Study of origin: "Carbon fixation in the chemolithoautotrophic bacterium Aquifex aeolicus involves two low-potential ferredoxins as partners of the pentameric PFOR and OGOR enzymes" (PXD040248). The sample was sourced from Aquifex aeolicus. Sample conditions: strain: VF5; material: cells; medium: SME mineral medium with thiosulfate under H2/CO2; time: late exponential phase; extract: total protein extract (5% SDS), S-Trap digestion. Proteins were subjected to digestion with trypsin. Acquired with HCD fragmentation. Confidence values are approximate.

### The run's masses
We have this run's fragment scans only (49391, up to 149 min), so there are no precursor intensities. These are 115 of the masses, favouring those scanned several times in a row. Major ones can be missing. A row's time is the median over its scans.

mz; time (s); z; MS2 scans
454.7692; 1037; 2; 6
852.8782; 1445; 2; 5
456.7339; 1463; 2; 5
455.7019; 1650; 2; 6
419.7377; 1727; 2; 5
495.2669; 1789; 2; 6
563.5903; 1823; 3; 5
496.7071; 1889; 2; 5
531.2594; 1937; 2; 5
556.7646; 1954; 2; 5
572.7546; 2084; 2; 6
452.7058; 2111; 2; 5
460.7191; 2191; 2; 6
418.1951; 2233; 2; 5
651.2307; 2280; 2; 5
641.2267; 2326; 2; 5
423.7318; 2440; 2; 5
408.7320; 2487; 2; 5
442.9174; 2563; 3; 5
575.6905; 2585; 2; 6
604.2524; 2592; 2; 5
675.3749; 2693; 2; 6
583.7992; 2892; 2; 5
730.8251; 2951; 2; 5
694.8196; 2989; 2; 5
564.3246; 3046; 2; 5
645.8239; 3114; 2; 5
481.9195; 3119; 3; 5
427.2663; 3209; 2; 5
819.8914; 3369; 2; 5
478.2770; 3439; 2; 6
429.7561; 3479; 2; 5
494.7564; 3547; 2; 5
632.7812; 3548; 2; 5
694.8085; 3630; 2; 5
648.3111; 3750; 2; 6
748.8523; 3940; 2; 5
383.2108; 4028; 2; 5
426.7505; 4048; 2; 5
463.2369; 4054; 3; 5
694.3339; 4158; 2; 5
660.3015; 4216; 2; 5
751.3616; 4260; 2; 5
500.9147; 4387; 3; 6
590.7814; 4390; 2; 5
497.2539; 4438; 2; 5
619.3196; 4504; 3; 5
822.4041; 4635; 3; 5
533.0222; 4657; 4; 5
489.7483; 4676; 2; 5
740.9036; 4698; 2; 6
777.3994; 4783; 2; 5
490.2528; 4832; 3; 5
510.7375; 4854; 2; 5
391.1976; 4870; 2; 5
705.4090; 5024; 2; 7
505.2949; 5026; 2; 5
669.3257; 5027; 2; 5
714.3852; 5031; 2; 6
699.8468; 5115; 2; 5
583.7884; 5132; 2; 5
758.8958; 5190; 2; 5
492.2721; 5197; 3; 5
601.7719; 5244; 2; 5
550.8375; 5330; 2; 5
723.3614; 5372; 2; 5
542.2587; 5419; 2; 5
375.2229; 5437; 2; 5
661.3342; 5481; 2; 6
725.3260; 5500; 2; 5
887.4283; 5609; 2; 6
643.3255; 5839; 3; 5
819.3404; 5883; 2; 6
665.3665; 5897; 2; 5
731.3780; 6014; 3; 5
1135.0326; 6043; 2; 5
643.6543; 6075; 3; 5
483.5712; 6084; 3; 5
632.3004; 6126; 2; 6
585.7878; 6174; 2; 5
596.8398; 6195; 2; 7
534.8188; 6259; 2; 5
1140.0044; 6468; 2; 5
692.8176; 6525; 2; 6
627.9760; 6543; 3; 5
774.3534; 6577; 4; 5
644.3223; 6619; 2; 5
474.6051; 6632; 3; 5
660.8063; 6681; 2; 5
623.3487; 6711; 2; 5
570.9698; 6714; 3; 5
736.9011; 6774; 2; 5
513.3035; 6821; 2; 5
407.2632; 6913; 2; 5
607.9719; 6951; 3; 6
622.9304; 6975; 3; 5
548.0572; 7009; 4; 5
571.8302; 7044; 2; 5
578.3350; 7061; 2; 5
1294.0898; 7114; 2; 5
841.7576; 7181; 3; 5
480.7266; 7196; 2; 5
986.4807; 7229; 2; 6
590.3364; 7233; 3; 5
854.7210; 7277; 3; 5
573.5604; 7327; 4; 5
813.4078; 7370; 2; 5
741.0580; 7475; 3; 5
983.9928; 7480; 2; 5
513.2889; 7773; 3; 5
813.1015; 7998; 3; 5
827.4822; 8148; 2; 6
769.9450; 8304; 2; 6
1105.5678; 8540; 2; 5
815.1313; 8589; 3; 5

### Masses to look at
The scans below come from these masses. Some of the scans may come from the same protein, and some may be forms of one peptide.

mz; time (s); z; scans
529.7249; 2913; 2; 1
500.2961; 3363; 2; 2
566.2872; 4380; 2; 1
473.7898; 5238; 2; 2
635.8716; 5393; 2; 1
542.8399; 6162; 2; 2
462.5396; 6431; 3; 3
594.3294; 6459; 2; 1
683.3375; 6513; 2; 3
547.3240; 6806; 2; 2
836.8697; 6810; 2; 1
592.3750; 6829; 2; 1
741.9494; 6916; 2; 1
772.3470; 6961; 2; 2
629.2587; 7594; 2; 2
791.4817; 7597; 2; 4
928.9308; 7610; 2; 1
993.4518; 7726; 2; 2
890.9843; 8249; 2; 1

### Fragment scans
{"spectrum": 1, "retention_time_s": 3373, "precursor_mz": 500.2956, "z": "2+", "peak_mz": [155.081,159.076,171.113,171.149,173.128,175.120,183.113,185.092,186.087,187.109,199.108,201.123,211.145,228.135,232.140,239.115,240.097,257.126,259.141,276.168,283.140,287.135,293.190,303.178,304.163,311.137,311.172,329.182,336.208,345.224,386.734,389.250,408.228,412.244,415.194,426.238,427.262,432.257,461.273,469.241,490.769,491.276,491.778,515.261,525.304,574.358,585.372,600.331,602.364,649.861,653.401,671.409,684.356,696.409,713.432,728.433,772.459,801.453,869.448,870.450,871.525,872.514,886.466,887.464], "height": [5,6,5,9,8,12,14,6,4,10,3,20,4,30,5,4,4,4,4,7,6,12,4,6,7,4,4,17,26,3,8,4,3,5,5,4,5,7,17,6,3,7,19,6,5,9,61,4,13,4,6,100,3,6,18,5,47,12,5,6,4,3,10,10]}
Identified fragments: 159.076 (internal-GT), 171.113 (internal-AV), 173.128 (internal-VT-CO), 183.113 (internal-VT-H2O), 199.108 (internal-TP), 201.123 (internal-VT), 211.145 (internal-PL), 228.135 (b3), 311.172 (b4-H2O), 329.182 (b4), 336.208 (y7(2+)), 386.734 (y8(2+)), 408.228 (b5-H2O), 426.238 (b5), 427.262 (y9-H2O(2+)), 461.273 (y5), 491.778 (p-NH3(2+)), 525.304 (internal-PLGTGV), 574.358 (y6), 653.401 (y7-H2O), 671.409 (y7), 772.459 (y8), 871.525 (y9)
Proposed peptides:
#1 GAVTPLGTGVK 99%
Source protein: 3-oxoacyl-[acyl-carrier-protein] synthase 2 (fabF, O67612)

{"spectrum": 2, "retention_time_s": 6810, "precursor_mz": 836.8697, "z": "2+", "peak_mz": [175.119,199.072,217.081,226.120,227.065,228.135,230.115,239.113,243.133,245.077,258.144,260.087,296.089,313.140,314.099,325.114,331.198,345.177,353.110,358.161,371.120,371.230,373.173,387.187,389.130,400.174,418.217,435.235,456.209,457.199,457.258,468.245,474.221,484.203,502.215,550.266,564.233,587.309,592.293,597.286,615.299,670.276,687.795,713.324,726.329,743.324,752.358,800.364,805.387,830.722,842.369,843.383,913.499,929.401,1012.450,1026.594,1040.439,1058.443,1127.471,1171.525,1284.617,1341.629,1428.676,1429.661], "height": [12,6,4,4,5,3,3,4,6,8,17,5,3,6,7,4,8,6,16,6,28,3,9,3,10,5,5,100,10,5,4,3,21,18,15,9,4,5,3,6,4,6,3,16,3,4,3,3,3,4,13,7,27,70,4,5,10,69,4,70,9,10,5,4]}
Identified fragments: 175.119 (y1), 217.081 (a2), 227.065 (b2-H2O), 243.133 (internal-LE), 245.077 (b2), 258.144 (internal-SGL), 260.087 (internal-DSG), 314.099 (b3-H2O), 371.120 (b4-H2O), 371.230 (internal-SGLL), 373.173 (internal-DSGL), 389.130 (b4), 435.235 (y3), 474.221 (a5), 484.203 (b5-H2O), 502.215 (b5), 550.266 (y4), 597.286 (b6-H2O), 615.299 (b6), 713.324 (y5), 726.329 (b7-H2O), 842.369 (y6), 929.401 (y7), 1040.439 (y8-H2O), 1058.443 (y8), 1171.525 (y9), 1284.617 (y10), 1341.629 (y11), 1428.676 (y12)
Proposed peptides:
#1 EDSGLLESEYDPYR 99%
Source protein: 3-oxoacyl-[acyl-carrier-protein] synthase 2 (fabF, O67612)

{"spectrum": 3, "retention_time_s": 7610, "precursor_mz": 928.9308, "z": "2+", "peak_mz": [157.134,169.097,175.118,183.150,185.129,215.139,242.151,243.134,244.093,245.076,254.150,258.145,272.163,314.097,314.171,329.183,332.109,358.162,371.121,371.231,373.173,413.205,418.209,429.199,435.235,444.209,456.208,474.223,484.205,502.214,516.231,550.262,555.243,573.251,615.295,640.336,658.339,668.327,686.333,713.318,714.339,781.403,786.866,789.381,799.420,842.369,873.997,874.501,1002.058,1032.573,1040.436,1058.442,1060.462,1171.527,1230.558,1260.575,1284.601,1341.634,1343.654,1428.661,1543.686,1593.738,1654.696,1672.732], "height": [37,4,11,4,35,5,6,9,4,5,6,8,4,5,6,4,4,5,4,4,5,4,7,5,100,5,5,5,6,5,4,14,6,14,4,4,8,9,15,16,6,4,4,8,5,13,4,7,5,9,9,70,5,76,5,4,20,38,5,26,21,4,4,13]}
Relative to scan 2, this peptide measures about 184.12 Da heavier. Recurring here: that scan's y4, y5, y6, y8, y9, y10, y11 and y12. Moved by the same mass: that scan's b2 to 429.199 (b4 here), b4 to 573.251 (b6 here), b5 to 686.333 (b7 here), b6 to 799.420 (b8 here).
Identified fragments: 157.134 (a2), 175.118 (y1), 185.129 (b2), 215.139 (internal-LE-CO), 243.134 (internal-LE), 245.076 (internal-ED), 258.145 (internal-SGL), 314.097 (internal-EDS-H2O), 314.171 (b3), 332.109 (internal-EDS), 358.162 (internal-LED), 371.231 (internal-SGLL), 373.173 (internal-DSGL), 418.209 (y3-NH3), 429.199 (b4), 435.235 (y3), 516.231 (b5), 550.262 (y4), 555.243 (b6-H2O), 573.251 (b6), 658.339 (a7), 668.327 (b7-H2O), 686.333 (b7), 713.318 (y5), 781.403 (b8-H2O), 799.420 (b8), 842.369 (y6), 1040.436 (y8-H2O), 1058.442 (y8), 1171.527 (y9), 1284.601 (y10), 1341.634 (y11), 1428.661 (y12), 1543.686 (y13), 1672.732 (y14)
Proposed peptides:
#1 ALEDSGLLESEYDPYR 99%
Source protein: 3-oxoacyl-[acyl-carrier-protein] synthase 2 (fabF, O67612)

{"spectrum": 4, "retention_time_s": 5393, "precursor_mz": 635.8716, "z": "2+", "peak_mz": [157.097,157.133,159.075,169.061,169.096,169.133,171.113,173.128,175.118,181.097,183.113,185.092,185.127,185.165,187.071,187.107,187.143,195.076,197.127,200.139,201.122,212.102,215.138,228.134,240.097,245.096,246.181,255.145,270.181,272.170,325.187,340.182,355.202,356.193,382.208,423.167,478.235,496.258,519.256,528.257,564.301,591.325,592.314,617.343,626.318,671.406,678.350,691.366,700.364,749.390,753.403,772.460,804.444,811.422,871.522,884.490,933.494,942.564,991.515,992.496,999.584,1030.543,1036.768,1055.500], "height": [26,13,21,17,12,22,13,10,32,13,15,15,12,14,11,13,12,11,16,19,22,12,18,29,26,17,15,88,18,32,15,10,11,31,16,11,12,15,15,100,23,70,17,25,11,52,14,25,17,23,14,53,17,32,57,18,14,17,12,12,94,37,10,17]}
Relative to scan 1, the neutral mass is about 271.15 Da heavier. Recurring here: scan 1's y7, y8 and y9.
Identified fragments: 159.075 (b2), 228.134 (internal-GIG), 246.181 (y2), 382.208 (b5-H2O), 671.406 (y7), 772.460 (y8), 871.522 (y9), 942.564 (y10), 999.584 (y11)
Proposed peptides:
#1 TGIGAVTPLGTGVK 99%
Source protein: 3-oxoacyl-[acyl-carrier-protein] synthase 2 (fabF, O67612)

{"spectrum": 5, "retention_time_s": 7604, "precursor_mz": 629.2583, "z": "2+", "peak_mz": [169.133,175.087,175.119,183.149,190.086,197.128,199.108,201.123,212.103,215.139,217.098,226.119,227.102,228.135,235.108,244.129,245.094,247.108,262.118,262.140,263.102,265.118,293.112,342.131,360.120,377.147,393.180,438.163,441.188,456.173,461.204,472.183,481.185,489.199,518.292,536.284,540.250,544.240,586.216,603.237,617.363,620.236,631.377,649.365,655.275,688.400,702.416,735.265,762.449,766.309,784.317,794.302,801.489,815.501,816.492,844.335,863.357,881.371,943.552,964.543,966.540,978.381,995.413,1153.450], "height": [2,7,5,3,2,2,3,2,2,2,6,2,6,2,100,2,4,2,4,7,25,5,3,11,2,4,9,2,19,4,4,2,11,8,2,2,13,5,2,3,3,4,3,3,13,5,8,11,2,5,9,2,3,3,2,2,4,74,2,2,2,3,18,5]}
Identified fragments: 199.108 (internal-PE-CO), 212.103 (internal-NP), 227.102 (internal-PE), 235.108 (a2), 244.129 (y2-H2O), 245.094 (b2-H2O), 262.118 (internal-FN), 262.140 (y2), 263.102 (b2), 342.131 (internal-PED), 360.120 (b3-NH3), 377.147 (b3), 393.180 (y3), 441.188 (y7(2+)), 456.173 (internal-NPED), 489.199 (internal-PEDF), 540.250 (y4), 586.216 (b5-NH3), 603.237 (b5), 620.236 (internal-PEDFM), 655.275 (y5), 735.265 (internal-PEDFMD), 766.309 (y6-H2O), 784.317 (y6), 863.357 (y7-H2O), 881.371 (y7), 995.413 (y8)
Proposed peptides:
#1 DFNPEDFMDK 99%
Source protein: 3-oxoacyl-[acyl-carrier-protein] synthase 2 (fabF, O67612)

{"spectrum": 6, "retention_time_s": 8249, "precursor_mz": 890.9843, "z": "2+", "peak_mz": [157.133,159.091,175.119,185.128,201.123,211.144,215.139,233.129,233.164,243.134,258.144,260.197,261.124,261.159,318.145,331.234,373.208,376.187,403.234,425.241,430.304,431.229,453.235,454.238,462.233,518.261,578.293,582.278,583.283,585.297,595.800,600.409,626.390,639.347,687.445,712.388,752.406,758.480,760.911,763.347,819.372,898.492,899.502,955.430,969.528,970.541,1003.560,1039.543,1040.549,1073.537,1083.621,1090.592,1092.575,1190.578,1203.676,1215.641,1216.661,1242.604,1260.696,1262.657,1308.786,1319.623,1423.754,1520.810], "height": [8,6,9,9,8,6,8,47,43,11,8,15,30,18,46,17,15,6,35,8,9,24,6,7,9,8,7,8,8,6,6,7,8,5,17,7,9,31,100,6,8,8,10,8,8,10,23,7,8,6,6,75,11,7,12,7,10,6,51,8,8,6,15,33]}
Identified fragments: 157.133 (internal-AI-CO), 185.128 (internal-AI), 201.123 (internal-IS), 211.144 (internal-IP), 233.129 (internal-PY-CO), 233.164 (a2), 258.144 (internal-GIS), 260.197 (y2), 261.124 (internal-PY), 261.159 (b2), 318.145 (internal-PYG), 331.234 (y3), 430.304 (y4), 431.229 (internal-IPYG), 518.261 (internal-PYGIS), 578.293 (b5), 600.409 (y6), 687.445 (y7), 712.388 (y14(2+)), 752.406 (y15-NH3(2+)), 758.480 (y8), 760.911 (y15(2+)), 1003.560 (y10), 1090.592 (y11), 1203.676 (y12), 1260.696 (y13), 1423.754 (y14), 1520.810 (y15)
Proposed peptides:
#1 FIPYGISNMASGLVAIK 99%
Source protein: 3-oxoacyl-[acyl-carrier-protein] synthase 2 (fabF, O67612)

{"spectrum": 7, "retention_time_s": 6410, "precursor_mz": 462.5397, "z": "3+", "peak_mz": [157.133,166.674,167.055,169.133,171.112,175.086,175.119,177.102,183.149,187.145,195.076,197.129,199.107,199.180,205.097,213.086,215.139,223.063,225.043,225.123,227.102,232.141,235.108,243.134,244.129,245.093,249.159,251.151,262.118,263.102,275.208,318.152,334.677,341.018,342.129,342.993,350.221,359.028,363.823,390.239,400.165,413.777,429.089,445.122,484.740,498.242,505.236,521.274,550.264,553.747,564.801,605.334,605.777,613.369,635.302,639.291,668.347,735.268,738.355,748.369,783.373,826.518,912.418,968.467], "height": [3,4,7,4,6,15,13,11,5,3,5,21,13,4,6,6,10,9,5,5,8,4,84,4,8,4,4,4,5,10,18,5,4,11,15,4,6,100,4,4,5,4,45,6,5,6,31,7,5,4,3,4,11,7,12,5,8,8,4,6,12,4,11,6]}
Against scan 5, this peptide measures about 128.10 Da heavier. Shared peaks include scan 5's b2. Moved by the same mass: scan 5's y2 to 390.239 (y3 here), y3 to 521.274 (y4 here), y4 to 668.347 (y5 here), y5 to 783.373 (y6 here), y6 to 912.418 (y7 here).
Identified fragments: 235.108 (a2), 245.093 (b2-H2O), 263.102 (b2), 275.208 (y2), 334.677 (y5(2+)), 342.129 (internal-PED), 390.239 (y3), 505.236 (y8(2+)), 521.274 (y4), 553.747 (y9-NH3(2+)), 668.347 (y5), 735.268 (internal-PEDFMD), 783.373 (y6), 912.418 (y7)
Proposed peptides:
#1 DFNPEDFMDKK 99%
Source protein: 3-oxoacyl-[acyl-carrier-protein] synthase 2 (fabF, O67612)

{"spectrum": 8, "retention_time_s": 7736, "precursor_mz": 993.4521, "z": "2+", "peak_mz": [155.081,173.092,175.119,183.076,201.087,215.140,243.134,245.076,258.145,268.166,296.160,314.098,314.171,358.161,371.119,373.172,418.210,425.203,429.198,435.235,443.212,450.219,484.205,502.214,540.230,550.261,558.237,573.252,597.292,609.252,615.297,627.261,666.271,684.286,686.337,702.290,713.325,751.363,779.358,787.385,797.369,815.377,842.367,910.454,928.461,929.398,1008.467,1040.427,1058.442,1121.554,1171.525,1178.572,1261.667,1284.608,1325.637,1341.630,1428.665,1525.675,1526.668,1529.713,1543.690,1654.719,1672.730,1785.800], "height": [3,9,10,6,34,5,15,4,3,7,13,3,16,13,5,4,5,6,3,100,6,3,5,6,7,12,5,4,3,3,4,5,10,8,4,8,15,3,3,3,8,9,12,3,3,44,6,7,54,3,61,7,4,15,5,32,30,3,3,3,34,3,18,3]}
Relative to scan 3, the neutral mass is about 129.04 Da heavier. Recurring here: that scan's y6, y8, y9, y10, y11, y12, y13 and y14. Shifted by that mass: scan 3's b2 to 314.171 (b3 here), b3 to 443.212 (b4 here), b4 to 558.237 (b5 here), b6 to 702.290 (b7 here), b7 to 815.377 (b8 here).
Identified fragments: 173.092 (a2), 175.119 (y1), 183.076 (b2-H2O), 201.087 (b2), 215.140 (internal-LE-CO), 243.134 (internal-LE), 245.076 (internal-ED), 258.145 (internal-SGL), 296.160 (b3-H2O), 314.171 (b3), 358.161 (internal-LED), 373.172 (internal-DSGL), 418.210 (y3-NH3), 425.203 (b4-H2O), 429.198 (internal-ALED), 435.235 (y3), 443.212 (b4), 540.230 (b5-H2O), 550.261 (y4), 558.237 (b5), 627.261 (b6-H2O), 684.286 (b7-H2O), 702.290 (b7), 713.325 (y5), 787.385 (a8), 797.369 (b8-H2O), 815.377 (b8), 842.367 (y6), 910.454 (b9-H2O), 928.461 (b9), 929.398 (y7), 1040.427 (y8-H2O), 1058.442 (y8), 1171.525 (y9), 1284.608 (y10), 1341.630 (y11), 1428.665 (y12), 1525.675 (y13-H2O), 1526.668 (y13-NH3), 1543.690 (y13), 1654.719 (y14-H2O), 1672.730 (y14), 1785.800 (y15)
Proposed peptides:
#1 EALEDSGLLESEYDPYR 99%
Source protein: 3-oxoacyl-[acyl-carrier-protein] synthase 2 (fabF, O67612)

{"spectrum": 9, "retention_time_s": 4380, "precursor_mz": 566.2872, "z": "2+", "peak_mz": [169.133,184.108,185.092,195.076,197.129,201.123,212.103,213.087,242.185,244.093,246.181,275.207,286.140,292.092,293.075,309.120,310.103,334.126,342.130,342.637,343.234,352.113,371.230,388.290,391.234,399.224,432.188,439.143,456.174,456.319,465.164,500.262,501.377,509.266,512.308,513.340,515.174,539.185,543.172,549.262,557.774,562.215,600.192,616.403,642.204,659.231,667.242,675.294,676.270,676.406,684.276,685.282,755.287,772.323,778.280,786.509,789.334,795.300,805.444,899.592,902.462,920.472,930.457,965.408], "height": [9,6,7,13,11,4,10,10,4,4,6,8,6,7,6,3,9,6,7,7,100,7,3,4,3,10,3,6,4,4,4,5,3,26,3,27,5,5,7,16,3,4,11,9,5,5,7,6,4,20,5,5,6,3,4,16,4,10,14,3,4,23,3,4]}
Identified fragments: 169.133 (internal-PV-CO), 184.108 (a2), 185.092 (internal-PD-CO), 195.076 (b2-NH3), 197.129 (internal-PV), 212.103 (b2), 213.087 (internal-PD), 246.181 (y2), 309.120 (b3-H2O), 310.103 (b3-NH3), 342.130 (internal-PDE), 343.234 (y3), 439.143 (b4-NH3), 456.174 (b4), 456.319 (y4), 465.164 (internal-DEYG), 500.262 (y9-H2O(2+)), 509.266 (y9(2+)), 513.340 (y5), 557.774 (p-NH3(2+)), 562.215 (internal-PDEYG), 659.231 (b6-NH3), 675.294 (internal-PDEYGI), 676.406 (y6), 789.334 (b7), 805.444 (y7), 902.462 (y8-H2O), 920.472 (y8)
Proposed peptides:
#1 NPDEYGIPVK 99%
Source protein: 3-oxoacyl-[acyl-carrier-protein] synthase 2 (fabF, O67612)

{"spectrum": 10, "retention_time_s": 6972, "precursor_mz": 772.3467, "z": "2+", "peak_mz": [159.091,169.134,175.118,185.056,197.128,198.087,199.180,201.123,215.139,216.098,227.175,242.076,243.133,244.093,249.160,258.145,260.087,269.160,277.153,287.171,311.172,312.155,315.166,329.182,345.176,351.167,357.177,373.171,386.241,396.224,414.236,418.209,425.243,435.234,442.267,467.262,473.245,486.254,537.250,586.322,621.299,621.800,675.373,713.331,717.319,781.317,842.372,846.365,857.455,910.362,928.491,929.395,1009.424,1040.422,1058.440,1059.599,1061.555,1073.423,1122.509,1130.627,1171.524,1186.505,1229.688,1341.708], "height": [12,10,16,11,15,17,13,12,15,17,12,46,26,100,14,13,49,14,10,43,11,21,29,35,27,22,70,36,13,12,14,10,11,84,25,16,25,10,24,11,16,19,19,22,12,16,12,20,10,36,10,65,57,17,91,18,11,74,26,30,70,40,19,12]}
Against scan 2, this peptide measures about 129.05 Da lighter. Shared peaks include scan 2's y1, y3, y5, y6, y7, y8 and y9. Shifted by that mass: that scan's b4 to 260.087 (b3 here), b5 to 373.171 (b4 here), b6 to 486.254 (b5 here).
Identified fragments: 175.118 (y1), 185.056 (b2-H2O), 242.076 (b3-H2O), 258.145 (internal-SGL), 260.087 (b3), 345.176 (a4), 373.171 (b4), 418.209 (y3-NH3), 435.234 (y3), 486.254 (b5), 713.331 (y5), 842.372 (y6), 929.395 (y7), 1040.422 (y8-H2O), 1058.440 (y8), 1171.524 (y9)
Proposed peptides:
#1 DSGLLESEYDPYR 99%
Source protein: 3-oxoacyl-[acyl-carrier-protein] synthase 2 (fabF, O67612)

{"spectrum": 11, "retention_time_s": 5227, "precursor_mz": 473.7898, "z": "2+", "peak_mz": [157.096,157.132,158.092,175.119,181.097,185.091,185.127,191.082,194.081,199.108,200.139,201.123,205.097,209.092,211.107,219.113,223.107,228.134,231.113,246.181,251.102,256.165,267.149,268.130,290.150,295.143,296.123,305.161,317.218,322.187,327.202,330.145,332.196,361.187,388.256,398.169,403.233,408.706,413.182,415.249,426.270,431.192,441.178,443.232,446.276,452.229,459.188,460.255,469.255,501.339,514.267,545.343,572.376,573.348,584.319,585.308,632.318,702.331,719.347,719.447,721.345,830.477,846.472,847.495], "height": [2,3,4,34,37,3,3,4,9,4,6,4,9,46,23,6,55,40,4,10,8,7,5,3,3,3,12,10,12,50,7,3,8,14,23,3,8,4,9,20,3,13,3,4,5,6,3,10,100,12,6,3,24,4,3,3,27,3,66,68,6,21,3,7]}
Identified fragments: 200.139 (a2), 211.107 (b2-NH3), 228.134 (b2), 246.181 (y2), 256.165 (internal-AIA), 317.218 (y3), 327.202 (internal-AIAA), 332.196 (internal-FAI), 388.256 (y4), 403.233 (internal-FAIA), 460.255 (internal-QFAI), 501.339 (y5), 572.376 (y6), 719.447 (y7), 830.477 (y8-NH3), 847.495 (y8)
Proposed peptides:
#1 VQFAIAAVK 99%
Source protein: 3-oxoacyl-[acyl-carrier-protein] synthase 2 (fabF, O67612)

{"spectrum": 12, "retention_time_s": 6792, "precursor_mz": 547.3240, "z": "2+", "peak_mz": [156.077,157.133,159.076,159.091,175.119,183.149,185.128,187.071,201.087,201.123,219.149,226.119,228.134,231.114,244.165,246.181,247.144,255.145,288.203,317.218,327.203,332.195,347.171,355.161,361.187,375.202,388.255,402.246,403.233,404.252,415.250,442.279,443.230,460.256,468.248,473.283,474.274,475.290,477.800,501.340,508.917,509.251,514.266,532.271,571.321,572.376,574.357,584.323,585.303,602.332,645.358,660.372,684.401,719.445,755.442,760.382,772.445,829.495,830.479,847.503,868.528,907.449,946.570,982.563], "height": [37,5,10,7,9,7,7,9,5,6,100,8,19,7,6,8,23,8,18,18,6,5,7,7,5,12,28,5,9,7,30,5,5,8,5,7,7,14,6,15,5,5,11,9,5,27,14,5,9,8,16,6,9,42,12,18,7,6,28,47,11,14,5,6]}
Relative to scan 11, the neutral mass is about 147.07 Da heavier. The peaks in common include scan 11's y2, y3, y4, y5, y6, y7 and y8. Moved by the same mass: scan 11's b2 to 375.202 (b3 here).
Identified fragments: 157.133 (internal-AI-CO), 185.128 (internal-AI), 219.149 (a2), 228.134 (internal-VQ), 246.181 (y2), 247.144 (b2), 317.218 (y3), 327.203 (internal-AIAA), 332.195 (internal-FAI), 347.171 (internal-QFA), 375.202 (b3), 388.255 (y4), 403.233 (internal-FAIA), 460.256 (internal-QFAI), 501.340 (y5), 572.376 (y6), 719.445 (y7), 830.479 (y8-NH3), 847.503 (y8), 946.570 (y9)
Proposed peptides:
#1 FVQFAIAAVK 99%
Source protein: 3-oxoacyl-[acyl-carrier-protein] synthase 2 (fabF, O67612)

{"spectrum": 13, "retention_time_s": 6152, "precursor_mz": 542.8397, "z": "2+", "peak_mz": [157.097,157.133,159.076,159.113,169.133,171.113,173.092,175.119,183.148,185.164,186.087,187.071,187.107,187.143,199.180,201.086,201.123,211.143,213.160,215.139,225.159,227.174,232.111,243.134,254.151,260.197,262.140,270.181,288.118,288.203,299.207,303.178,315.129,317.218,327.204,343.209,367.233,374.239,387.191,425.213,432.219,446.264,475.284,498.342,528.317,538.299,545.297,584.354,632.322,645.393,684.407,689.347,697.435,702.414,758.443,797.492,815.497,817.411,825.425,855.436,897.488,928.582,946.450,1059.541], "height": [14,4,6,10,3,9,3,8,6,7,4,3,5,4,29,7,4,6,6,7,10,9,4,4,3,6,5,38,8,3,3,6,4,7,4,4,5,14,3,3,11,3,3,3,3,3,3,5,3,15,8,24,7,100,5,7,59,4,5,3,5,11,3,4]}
Identified fragments: 157.097 (b2), 159.076 (internal-GT), 171.113 (internal-IG), 185.164 (internal-VI-CO), 199.180 (internal-II-CO), 213.160 (internal-VI), 227.174 (internal-II), 260.197 (y2), 270.181 (b3), 299.207 (y3-H2O), 317.218 (y3), 374.239 (y4), 645.393 (y7), 684.407 (y8-H2O), 702.414 (y8), 797.492 (y9-H2O), 815.497 (y9), 928.582 (y10)
Proposed peptides:
#1 GVIIGTGIGGLK 99%
Source protein: 3-oxoacyl-[acyl-carrier-protein] synthase 2 (fabF, O67612)

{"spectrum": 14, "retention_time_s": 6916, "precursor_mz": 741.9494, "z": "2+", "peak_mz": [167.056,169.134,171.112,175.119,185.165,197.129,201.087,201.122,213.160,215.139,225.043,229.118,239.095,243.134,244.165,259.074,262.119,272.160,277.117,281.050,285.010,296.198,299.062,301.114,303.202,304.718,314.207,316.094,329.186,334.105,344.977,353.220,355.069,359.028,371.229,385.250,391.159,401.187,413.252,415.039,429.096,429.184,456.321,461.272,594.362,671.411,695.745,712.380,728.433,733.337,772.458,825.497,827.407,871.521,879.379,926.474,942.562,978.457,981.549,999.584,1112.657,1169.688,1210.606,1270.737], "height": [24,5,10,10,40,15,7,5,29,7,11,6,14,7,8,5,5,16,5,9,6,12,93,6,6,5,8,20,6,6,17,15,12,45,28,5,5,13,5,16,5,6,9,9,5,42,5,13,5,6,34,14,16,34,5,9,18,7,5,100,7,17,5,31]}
Against scan 4, this peptide measures about 212.16 Da heavier. Recurring here: scan 4's y7, y8, y9, y10 and y11. Shifted by that mass: that scan's b2 to 371.229 (b4 here).
Identified fragments: 171.112 (internal-GI), 185.165 (a2), 197.129 (internal-IT-H2O), 201.122 (internal-VT), 213.160 (b2), 215.139 (internal-IT), 272.160 (internal-ITG), 296.198 (b3-H2O), 303.202 (y3), 314.207 (b3), 353.220 (b4-H2O), 371.229 (b4), 461.272 (y5), 594.362 (b7-H2O), 671.411 (y7), 772.458 (y8), 871.521 (y9), 942.562 (y10), 999.584 (y11), 1169.688 (y13), 1270.737 (y14)
Proposed peptides:
#1 VITGIGAVTPLGTGVK 99%
Source protein: 3-oxoacyl-[acyl-carrier-protein] synthase 2 (fabF, O67612)

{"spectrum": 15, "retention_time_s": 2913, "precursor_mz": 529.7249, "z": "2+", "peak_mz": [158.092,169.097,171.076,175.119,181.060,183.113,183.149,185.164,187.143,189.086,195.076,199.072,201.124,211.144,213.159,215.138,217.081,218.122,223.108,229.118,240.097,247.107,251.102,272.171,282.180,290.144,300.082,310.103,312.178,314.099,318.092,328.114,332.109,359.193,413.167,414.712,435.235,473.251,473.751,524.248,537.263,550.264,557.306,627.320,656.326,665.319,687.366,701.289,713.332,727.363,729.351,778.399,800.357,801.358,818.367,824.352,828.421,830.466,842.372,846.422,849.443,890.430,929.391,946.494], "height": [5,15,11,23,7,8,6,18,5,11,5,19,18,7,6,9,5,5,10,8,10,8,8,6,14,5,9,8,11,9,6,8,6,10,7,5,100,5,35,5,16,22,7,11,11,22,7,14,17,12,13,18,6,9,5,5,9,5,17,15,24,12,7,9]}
Against scan 10, the neutral mass is about 485.24 Da lighter. Shared peaks include that scan's y1, y3, y5, y6 and y7.
Identified fragments: 158.092 (y1-NH3), 175.119 (y1), 189.086 (a2), 199.072 (b2-H2O), 217.081 (b2), 328.114 (b3-H2O), 435.235 (y3), 550.264 (y4), 713.332 (y5), 824.352 (y6-H2O), 842.372 (y6), 929.391 (y7)
Proposed peptides:
#1 ESEYDPYR 99%
Source protein: 3-oxoacyl-[acyl-carrier-protein] synthase 2 (fabF, O67612)

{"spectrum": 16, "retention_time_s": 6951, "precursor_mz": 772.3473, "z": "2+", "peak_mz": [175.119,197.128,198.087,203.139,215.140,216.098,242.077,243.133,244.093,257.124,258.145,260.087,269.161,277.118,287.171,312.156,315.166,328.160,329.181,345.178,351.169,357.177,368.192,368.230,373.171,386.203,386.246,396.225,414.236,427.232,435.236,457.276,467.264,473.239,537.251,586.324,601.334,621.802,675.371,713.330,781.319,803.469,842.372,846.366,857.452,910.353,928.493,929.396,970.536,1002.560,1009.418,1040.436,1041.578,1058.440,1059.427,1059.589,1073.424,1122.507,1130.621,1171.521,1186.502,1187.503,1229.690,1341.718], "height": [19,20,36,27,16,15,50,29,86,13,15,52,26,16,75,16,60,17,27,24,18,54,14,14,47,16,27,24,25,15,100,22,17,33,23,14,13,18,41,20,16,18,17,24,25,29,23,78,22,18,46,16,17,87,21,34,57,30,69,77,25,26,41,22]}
Same precursor as scan 10 and at about the same time. The peaks in common include scan 10's b4, y1, y3, y5, y6, y7, y8 and y9.
Identified fragments: 175.119 (y1), 242.077 (b3-H2O), 258.145 (internal-SGL), 260.087 (b3), 345.178 (a4), 373.171 (b4), 435.236 (y3), 713.330 (y5), 842.372 (y6), 929.396 (y7), 1040.436 (y8-H2O), 1058.440 (y8), 1171.521 (y9)
Proposed peptides:
#1 DSGLLESEYDPYR 99%
Source protein: 3-oxoacyl-[acyl-carrier-protein] synthase 2 (fabF, O67612)

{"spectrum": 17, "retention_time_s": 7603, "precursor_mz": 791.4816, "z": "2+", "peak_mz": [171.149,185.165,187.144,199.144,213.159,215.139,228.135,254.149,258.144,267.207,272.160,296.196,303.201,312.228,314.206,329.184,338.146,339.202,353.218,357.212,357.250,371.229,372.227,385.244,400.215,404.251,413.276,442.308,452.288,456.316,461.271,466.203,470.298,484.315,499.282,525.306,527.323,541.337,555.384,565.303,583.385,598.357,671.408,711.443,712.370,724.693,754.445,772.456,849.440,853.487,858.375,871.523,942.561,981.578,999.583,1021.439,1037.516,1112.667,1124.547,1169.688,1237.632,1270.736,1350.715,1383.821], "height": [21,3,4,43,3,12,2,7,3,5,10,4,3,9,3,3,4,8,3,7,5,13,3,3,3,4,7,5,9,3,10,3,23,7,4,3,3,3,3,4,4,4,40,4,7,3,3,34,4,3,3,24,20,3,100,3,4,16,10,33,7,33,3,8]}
Against scan 14, this peptide measures about 99.06 Da heavier. Recurring here: scan 14's y5, y7, y8, y9, y10, y11, y13 and y14. Shifted by that mass: scan 14's b2 to 312.228 (b3 here), b3 to 413.276 (b4 here), b4 to 470.298 (b5 here).
Identified fragments: 171.149 (a2), 185.165 (internal-VI-CO), 187.144 (internal-IT-CO), 199.144 (b2), 213.159 (internal-VI), 215.139 (internal-IT), 228.135 (internal-GIG), 254.149 (internal-ITG-H2O), 258.144 (internal-TGV), 272.160 (internal-ITG), 296.196 (internal-VIT-H2O), 303.201 (y3), 312.228 (b3), 314.206 (internal-VIT), 329.184 (internal-TGIG), 371.229 (internal-VITG), 385.244 (internal-ITGI), 404.251 (y4), 413.276 (b4), 452.288 (b5-H2O), 461.271 (y5), 470.298 (b5), 525.306 (internal-PLGTGV), 555.384 (a6), 583.385 (b6), 671.408 (y7), 711.443 (b8), 754.445 (y8-H2O), 772.456 (y8), 871.523 (y9), 942.561 (y10), 981.578 (y11-H2O), 999.583 (y11), 1112.667 (y12), 1169.688 (y13), 1270.736 (y14), 1383.821 (y15)
Proposed peptides:
#1 VVITGIGAVTPLGTGVK 99%
Source protein: 3-oxoacyl-[acyl-carrier-protein] synthase 2 (fabF, O67612)

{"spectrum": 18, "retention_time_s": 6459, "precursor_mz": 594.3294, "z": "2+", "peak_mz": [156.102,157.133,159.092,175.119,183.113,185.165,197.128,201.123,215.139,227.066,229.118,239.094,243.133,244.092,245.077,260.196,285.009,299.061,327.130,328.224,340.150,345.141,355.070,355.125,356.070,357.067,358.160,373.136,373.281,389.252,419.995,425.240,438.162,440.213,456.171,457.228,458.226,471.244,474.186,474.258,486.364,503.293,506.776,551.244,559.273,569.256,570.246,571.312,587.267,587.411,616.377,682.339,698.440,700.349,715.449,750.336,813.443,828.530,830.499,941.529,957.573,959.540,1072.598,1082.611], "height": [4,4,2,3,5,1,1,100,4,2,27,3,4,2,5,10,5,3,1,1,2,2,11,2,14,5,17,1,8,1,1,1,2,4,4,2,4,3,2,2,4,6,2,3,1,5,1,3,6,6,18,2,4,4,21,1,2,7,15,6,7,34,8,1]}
Identified fragments: 197.128 (internal-TL-H2O), 201.123 (a2), 215.139 (internal-TL), 227.066 (internal-ED-H2O), 229.118 (b2), 243.133 (internal-IE), 244.092 (internal-DQ), 245.077 (internal-ED), 260.196 (y2), 327.130 (internal-DQT-H2O), 328.224 (internal-TLI), 340.150 (b3-H2O), 345.141 (internal-DQT), 355.125 (internal-EDQ-H2O), 358.160 (b3), 373.136 (internal-EDQ), 373.281 (y3), 458.226 (internal-DQTL), 474.186 (internal-EDQT), 486.364 (y4), 587.411 (y5), 698.440 (y6-NH3), 830.499 (y7), 941.529 (y8-H2O), 959.540 (y8)
Proposed peptides:
#1 DIEDQTLILK 99%
Source protein: 3-oxoacyl-[acyl-carrier-protein] synthase 2 (fabF, O67612)

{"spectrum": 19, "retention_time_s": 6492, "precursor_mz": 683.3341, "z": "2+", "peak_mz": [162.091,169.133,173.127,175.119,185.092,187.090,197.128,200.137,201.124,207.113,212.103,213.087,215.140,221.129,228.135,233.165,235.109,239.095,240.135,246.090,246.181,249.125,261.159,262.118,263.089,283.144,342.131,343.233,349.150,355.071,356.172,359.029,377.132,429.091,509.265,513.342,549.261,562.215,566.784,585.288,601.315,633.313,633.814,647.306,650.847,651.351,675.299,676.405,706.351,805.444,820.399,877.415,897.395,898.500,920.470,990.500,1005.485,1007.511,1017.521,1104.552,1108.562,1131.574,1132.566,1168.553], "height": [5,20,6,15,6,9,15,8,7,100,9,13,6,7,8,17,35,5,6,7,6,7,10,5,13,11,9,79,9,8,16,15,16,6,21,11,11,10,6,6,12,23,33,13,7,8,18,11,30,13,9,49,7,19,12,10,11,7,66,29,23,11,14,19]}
Compared with scan 9, the neutral mass is about 234.09 Da heavier. The peaks in common include that scan's y2, y3, y5, y6, y7, y8 and y9(2+).
Identified fragments: 207.113 (a2), 235.109 (b2), 246.181 (y2), 342.131 (internal-PDE), 343.233 (y3), 349.150 (b3), 509.265 (y9(2+)), 513.342 (y5), 562.215 (internal-PDEYG), 675.299 (internal-PDEYGI), 676.405 (y6), 805.444 (y7), 920.470 (y8), 1017.521 (y9), 1131.574 (y10)
Proposed peptides:
#1 SFNPDEYGIPVK 90%
Source protein: 3-oxoacyl-[acyl-carrier-protein] synthase 2 (fabF, O67612)

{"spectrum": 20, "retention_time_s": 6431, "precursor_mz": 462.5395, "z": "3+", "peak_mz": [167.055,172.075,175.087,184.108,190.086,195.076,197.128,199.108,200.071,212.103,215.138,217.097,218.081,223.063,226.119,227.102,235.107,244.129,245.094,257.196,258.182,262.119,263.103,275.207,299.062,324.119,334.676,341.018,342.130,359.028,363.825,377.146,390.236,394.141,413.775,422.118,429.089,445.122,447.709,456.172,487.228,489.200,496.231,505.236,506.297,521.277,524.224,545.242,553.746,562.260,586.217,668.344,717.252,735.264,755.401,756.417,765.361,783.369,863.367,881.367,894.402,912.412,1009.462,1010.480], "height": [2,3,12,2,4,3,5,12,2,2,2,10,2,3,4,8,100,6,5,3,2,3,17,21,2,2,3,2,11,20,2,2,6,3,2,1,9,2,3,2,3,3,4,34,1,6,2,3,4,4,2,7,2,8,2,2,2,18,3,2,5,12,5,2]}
Same precursor as scan 7 and at about the same time. Recurring here: that scan's y2, y3, y4, y5, y5(2+), y6, y7 and y8(2+).
Identified fragments: 184.108 (internal-NP-CO), 199.108 (internal-PE-CO), 212.103 (internal-NP), 227.102 (internal-PE), 235.107 (a2), 244.129 (internal-DK), 245.094 (b2-H2O), 257.196 (y2-H2O), 258.182 (y2-NH3), 262.119 (internal-FN), 263.103 (b2), 275.207 (y2), 324.119 (internal-PED-H2O), 334.676 (y5(2+)), 342.130 (internal-PED), 377.146 (b3), 390.236 (y3), 394.141 (internal-DFM), 447.709 (y7-H2O(2+)), 456.172 (internal-NPED), 489.200 (internal-PEDF), 496.231 (y8-H2O(2+)), 505.236 (y8(2+)), 521.277 (y4), 553.746 (y9-NH3(2+)), 562.260 (y9(2+)), 586.217 (b5-NH3), 668.344 (y5), 735.264 (internal-PEDFMD), 765.361 (y6-H2O), 783.369 (y6), 894.402 (y7-H2O), 912.412 (y7), 1009.462 (y8)
Proposed peptides:
#1 DFNPEDFMDKK 99%
Source protein: 3-oxoacyl-[acyl-carrier-protein] synthase 2 (fabF, O67612)

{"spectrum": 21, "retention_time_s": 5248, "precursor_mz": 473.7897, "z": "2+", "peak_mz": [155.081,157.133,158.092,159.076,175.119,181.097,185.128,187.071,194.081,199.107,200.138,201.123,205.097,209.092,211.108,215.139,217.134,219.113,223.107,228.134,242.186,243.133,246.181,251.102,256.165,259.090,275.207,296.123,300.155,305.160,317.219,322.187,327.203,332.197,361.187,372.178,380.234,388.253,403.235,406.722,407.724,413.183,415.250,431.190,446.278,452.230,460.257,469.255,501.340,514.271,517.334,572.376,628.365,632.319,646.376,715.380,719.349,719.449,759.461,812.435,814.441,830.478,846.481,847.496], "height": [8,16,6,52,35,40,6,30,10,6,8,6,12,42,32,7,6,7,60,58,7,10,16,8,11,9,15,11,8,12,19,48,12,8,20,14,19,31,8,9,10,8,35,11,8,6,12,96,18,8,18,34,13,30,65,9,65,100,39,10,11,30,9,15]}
Same precursor as scan 11 and at about the same time. Shared peaks include scan 11's b2, y2, y3, y4, y5, y6, y7 and y8.
Identified fragments: 200.138 (a2), 211.108 (b2-NH3), 228.134 (b2), 246.181 (y2), 256.165 (internal-AIA), 317.219 (y3), 327.203 (internal-AIAA), 332.197 (internal-FAI), 388.253 (y4), 403.235 (internal-FAIA), 460.257 (internal-QFAI), 501.340 (y5), 572.376 (y6), 719.449 (y7), 830.478 (y8-NH3), 847.496 (y8)
Proposed peptides:
#1 VQFAIAAVK 99%
Source protein: 3-oxoacyl-[acyl-carrier-protein] synthase 2 (fabF, O67612)

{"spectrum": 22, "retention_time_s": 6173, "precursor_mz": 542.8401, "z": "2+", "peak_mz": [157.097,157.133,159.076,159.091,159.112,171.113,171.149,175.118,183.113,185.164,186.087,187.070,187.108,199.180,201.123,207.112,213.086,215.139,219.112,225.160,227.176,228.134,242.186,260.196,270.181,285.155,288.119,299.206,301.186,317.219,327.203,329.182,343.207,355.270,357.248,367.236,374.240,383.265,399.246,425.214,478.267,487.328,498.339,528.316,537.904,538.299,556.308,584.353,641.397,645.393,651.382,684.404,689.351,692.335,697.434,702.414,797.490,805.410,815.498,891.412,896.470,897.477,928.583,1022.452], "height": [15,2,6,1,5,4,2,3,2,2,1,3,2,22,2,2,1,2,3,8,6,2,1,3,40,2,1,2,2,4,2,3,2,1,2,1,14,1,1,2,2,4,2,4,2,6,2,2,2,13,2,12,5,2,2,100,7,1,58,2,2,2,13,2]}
The same precursor as scan 13 and at about the same time. Recurring here: scan 13's b3, y2, y3, y4, y7, y8, y9 and y10.
Identified fragments: 157.097 (b2), 159.076 (internal-GT), 171.113 (internal-IG), 199.180 (internal-II-CO), 227.176 (internal-II), 228.134 (internal-GIG), 242.186 (a3), 260.196 (y2), 270.181 (b3), 285.155 (internal-GIGG), 299.206 (y3-H2O), 317.219 (y3), 329.182 (internal-IGTG), 355.270 (a4), 374.240 (y4), 383.265 (b4), 399.246 (y9-H2O(2+)), 487.328 (y5), 645.393 (y7), 684.404 (y8-H2O), 702.414 (y8), 797.490 (y9-H2O), 815.498 (y9), 928.583 (y10)
Proposed peptides:
#1 GVIIGTGIGGLK 99%
Source protein: 3-oxoacyl-[acyl-carrier-protein] synthase 2 (fabF, O67612)

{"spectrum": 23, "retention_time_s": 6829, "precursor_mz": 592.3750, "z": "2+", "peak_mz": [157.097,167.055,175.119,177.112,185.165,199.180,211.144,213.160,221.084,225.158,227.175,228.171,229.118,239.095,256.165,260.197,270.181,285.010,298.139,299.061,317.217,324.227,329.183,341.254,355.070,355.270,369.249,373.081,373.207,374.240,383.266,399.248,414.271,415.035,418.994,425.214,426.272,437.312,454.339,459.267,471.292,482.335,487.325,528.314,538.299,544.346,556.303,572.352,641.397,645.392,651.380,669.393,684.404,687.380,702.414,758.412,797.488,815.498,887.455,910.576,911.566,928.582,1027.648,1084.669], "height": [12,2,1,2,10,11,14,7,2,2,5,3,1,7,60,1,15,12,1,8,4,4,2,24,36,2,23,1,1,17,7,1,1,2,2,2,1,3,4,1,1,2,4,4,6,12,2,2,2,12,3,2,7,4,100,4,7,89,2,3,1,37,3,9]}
Against scan 22, this peptide measures about 99.07 Da heavier. Recurring here: scan 22's y2, y3, y4, y5, y7, y8, y9 and y10. Moved by the same mass: that scan's b2 to 256.165 (b3 here), b3 to 369.249 (b4 here), b4 to 482.335 (b5 here).
Identified fragments: 157.097 (b2), 185.165 (internal-VI-CO), 199.180 (internal-II-CO), 213.160 (internal-VI), 227.175 (internal-II), 228.171 (a3), 256.165 (b3), 260.197 (y2), 270.181 (internal-GVI), 317.217 (y3), 329.183 (internal-IGTG), 341.254 (a4), 369.249 (b4), 374.240 (y4), 383.266 (internal-GVII), 399.248 (y9-H2O(2+)), 454.339 (a5), 482.335 (b5), 487.325 (y5), 544.346 (y6), 645.392 (y7), 684.404 (y8-H2O), 702.414 (y8), 797.488 (y9-H2O), 815.498 (y9), 910.576 (y10-H2O), 928.582 (y10), 1027.648 (y11), 1084.669 (y12)
Proposed peptides:
#1 VGVIIGTGIGGLK 99%
Source protein: 3-oxoacyl-[acyl-carrier-protein] synthase 2 (fabF, O67612)

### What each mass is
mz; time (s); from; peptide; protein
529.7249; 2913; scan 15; ESEYDPYR; fabF
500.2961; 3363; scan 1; GAVTPLGTGVK; fabF
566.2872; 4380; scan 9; NPDEYGIPVK; fabF
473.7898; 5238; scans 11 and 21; VQFAIAAVK; fabF
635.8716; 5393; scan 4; TGIGAVTPLGTGVK; fabF
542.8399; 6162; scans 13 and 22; GVIIGTGIGGLK; fabF
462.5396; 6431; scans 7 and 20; DFNPEDFMDKK; fabF
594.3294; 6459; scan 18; DIEDQTLILK; fabF
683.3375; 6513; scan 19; SFNPDEYGIPVK; fabF
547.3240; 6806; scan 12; FVQFAIAAVK; fabF
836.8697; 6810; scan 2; EDSGLLESEYDPYR; fabF
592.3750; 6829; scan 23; VGVIIGTGIGGLK; fabF
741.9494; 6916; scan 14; VITGIGAVTPLGTGVK; fabF
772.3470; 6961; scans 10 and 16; DSGLLESEYDPYR; fabF
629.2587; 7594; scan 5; DFNPEDFMDK; fabF
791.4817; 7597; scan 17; VVITGIGAVTPLGTGVK; fabF
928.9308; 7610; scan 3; ALEDSGLLESEYDPYR; fabF
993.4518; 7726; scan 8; EALEDSGLLESEYDPYR; fabF
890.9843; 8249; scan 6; FIPYGISNMASGLVAIK; fabF

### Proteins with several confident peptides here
- Scans 1, 2, 3, 4, 5, 6, 7, 8, 9, 10, 11, 12, 13, 14, 15, 16, 17, 18, 19, 20, 21, 22 and 23: 19 peptides of 3-oxoacyl-[acyl-carrier-protein] synthase 2 (fabF, O67612). These scans cover residues 5-21, 39-50, 57-67, 75-124 and 135-151 of its 415 residues.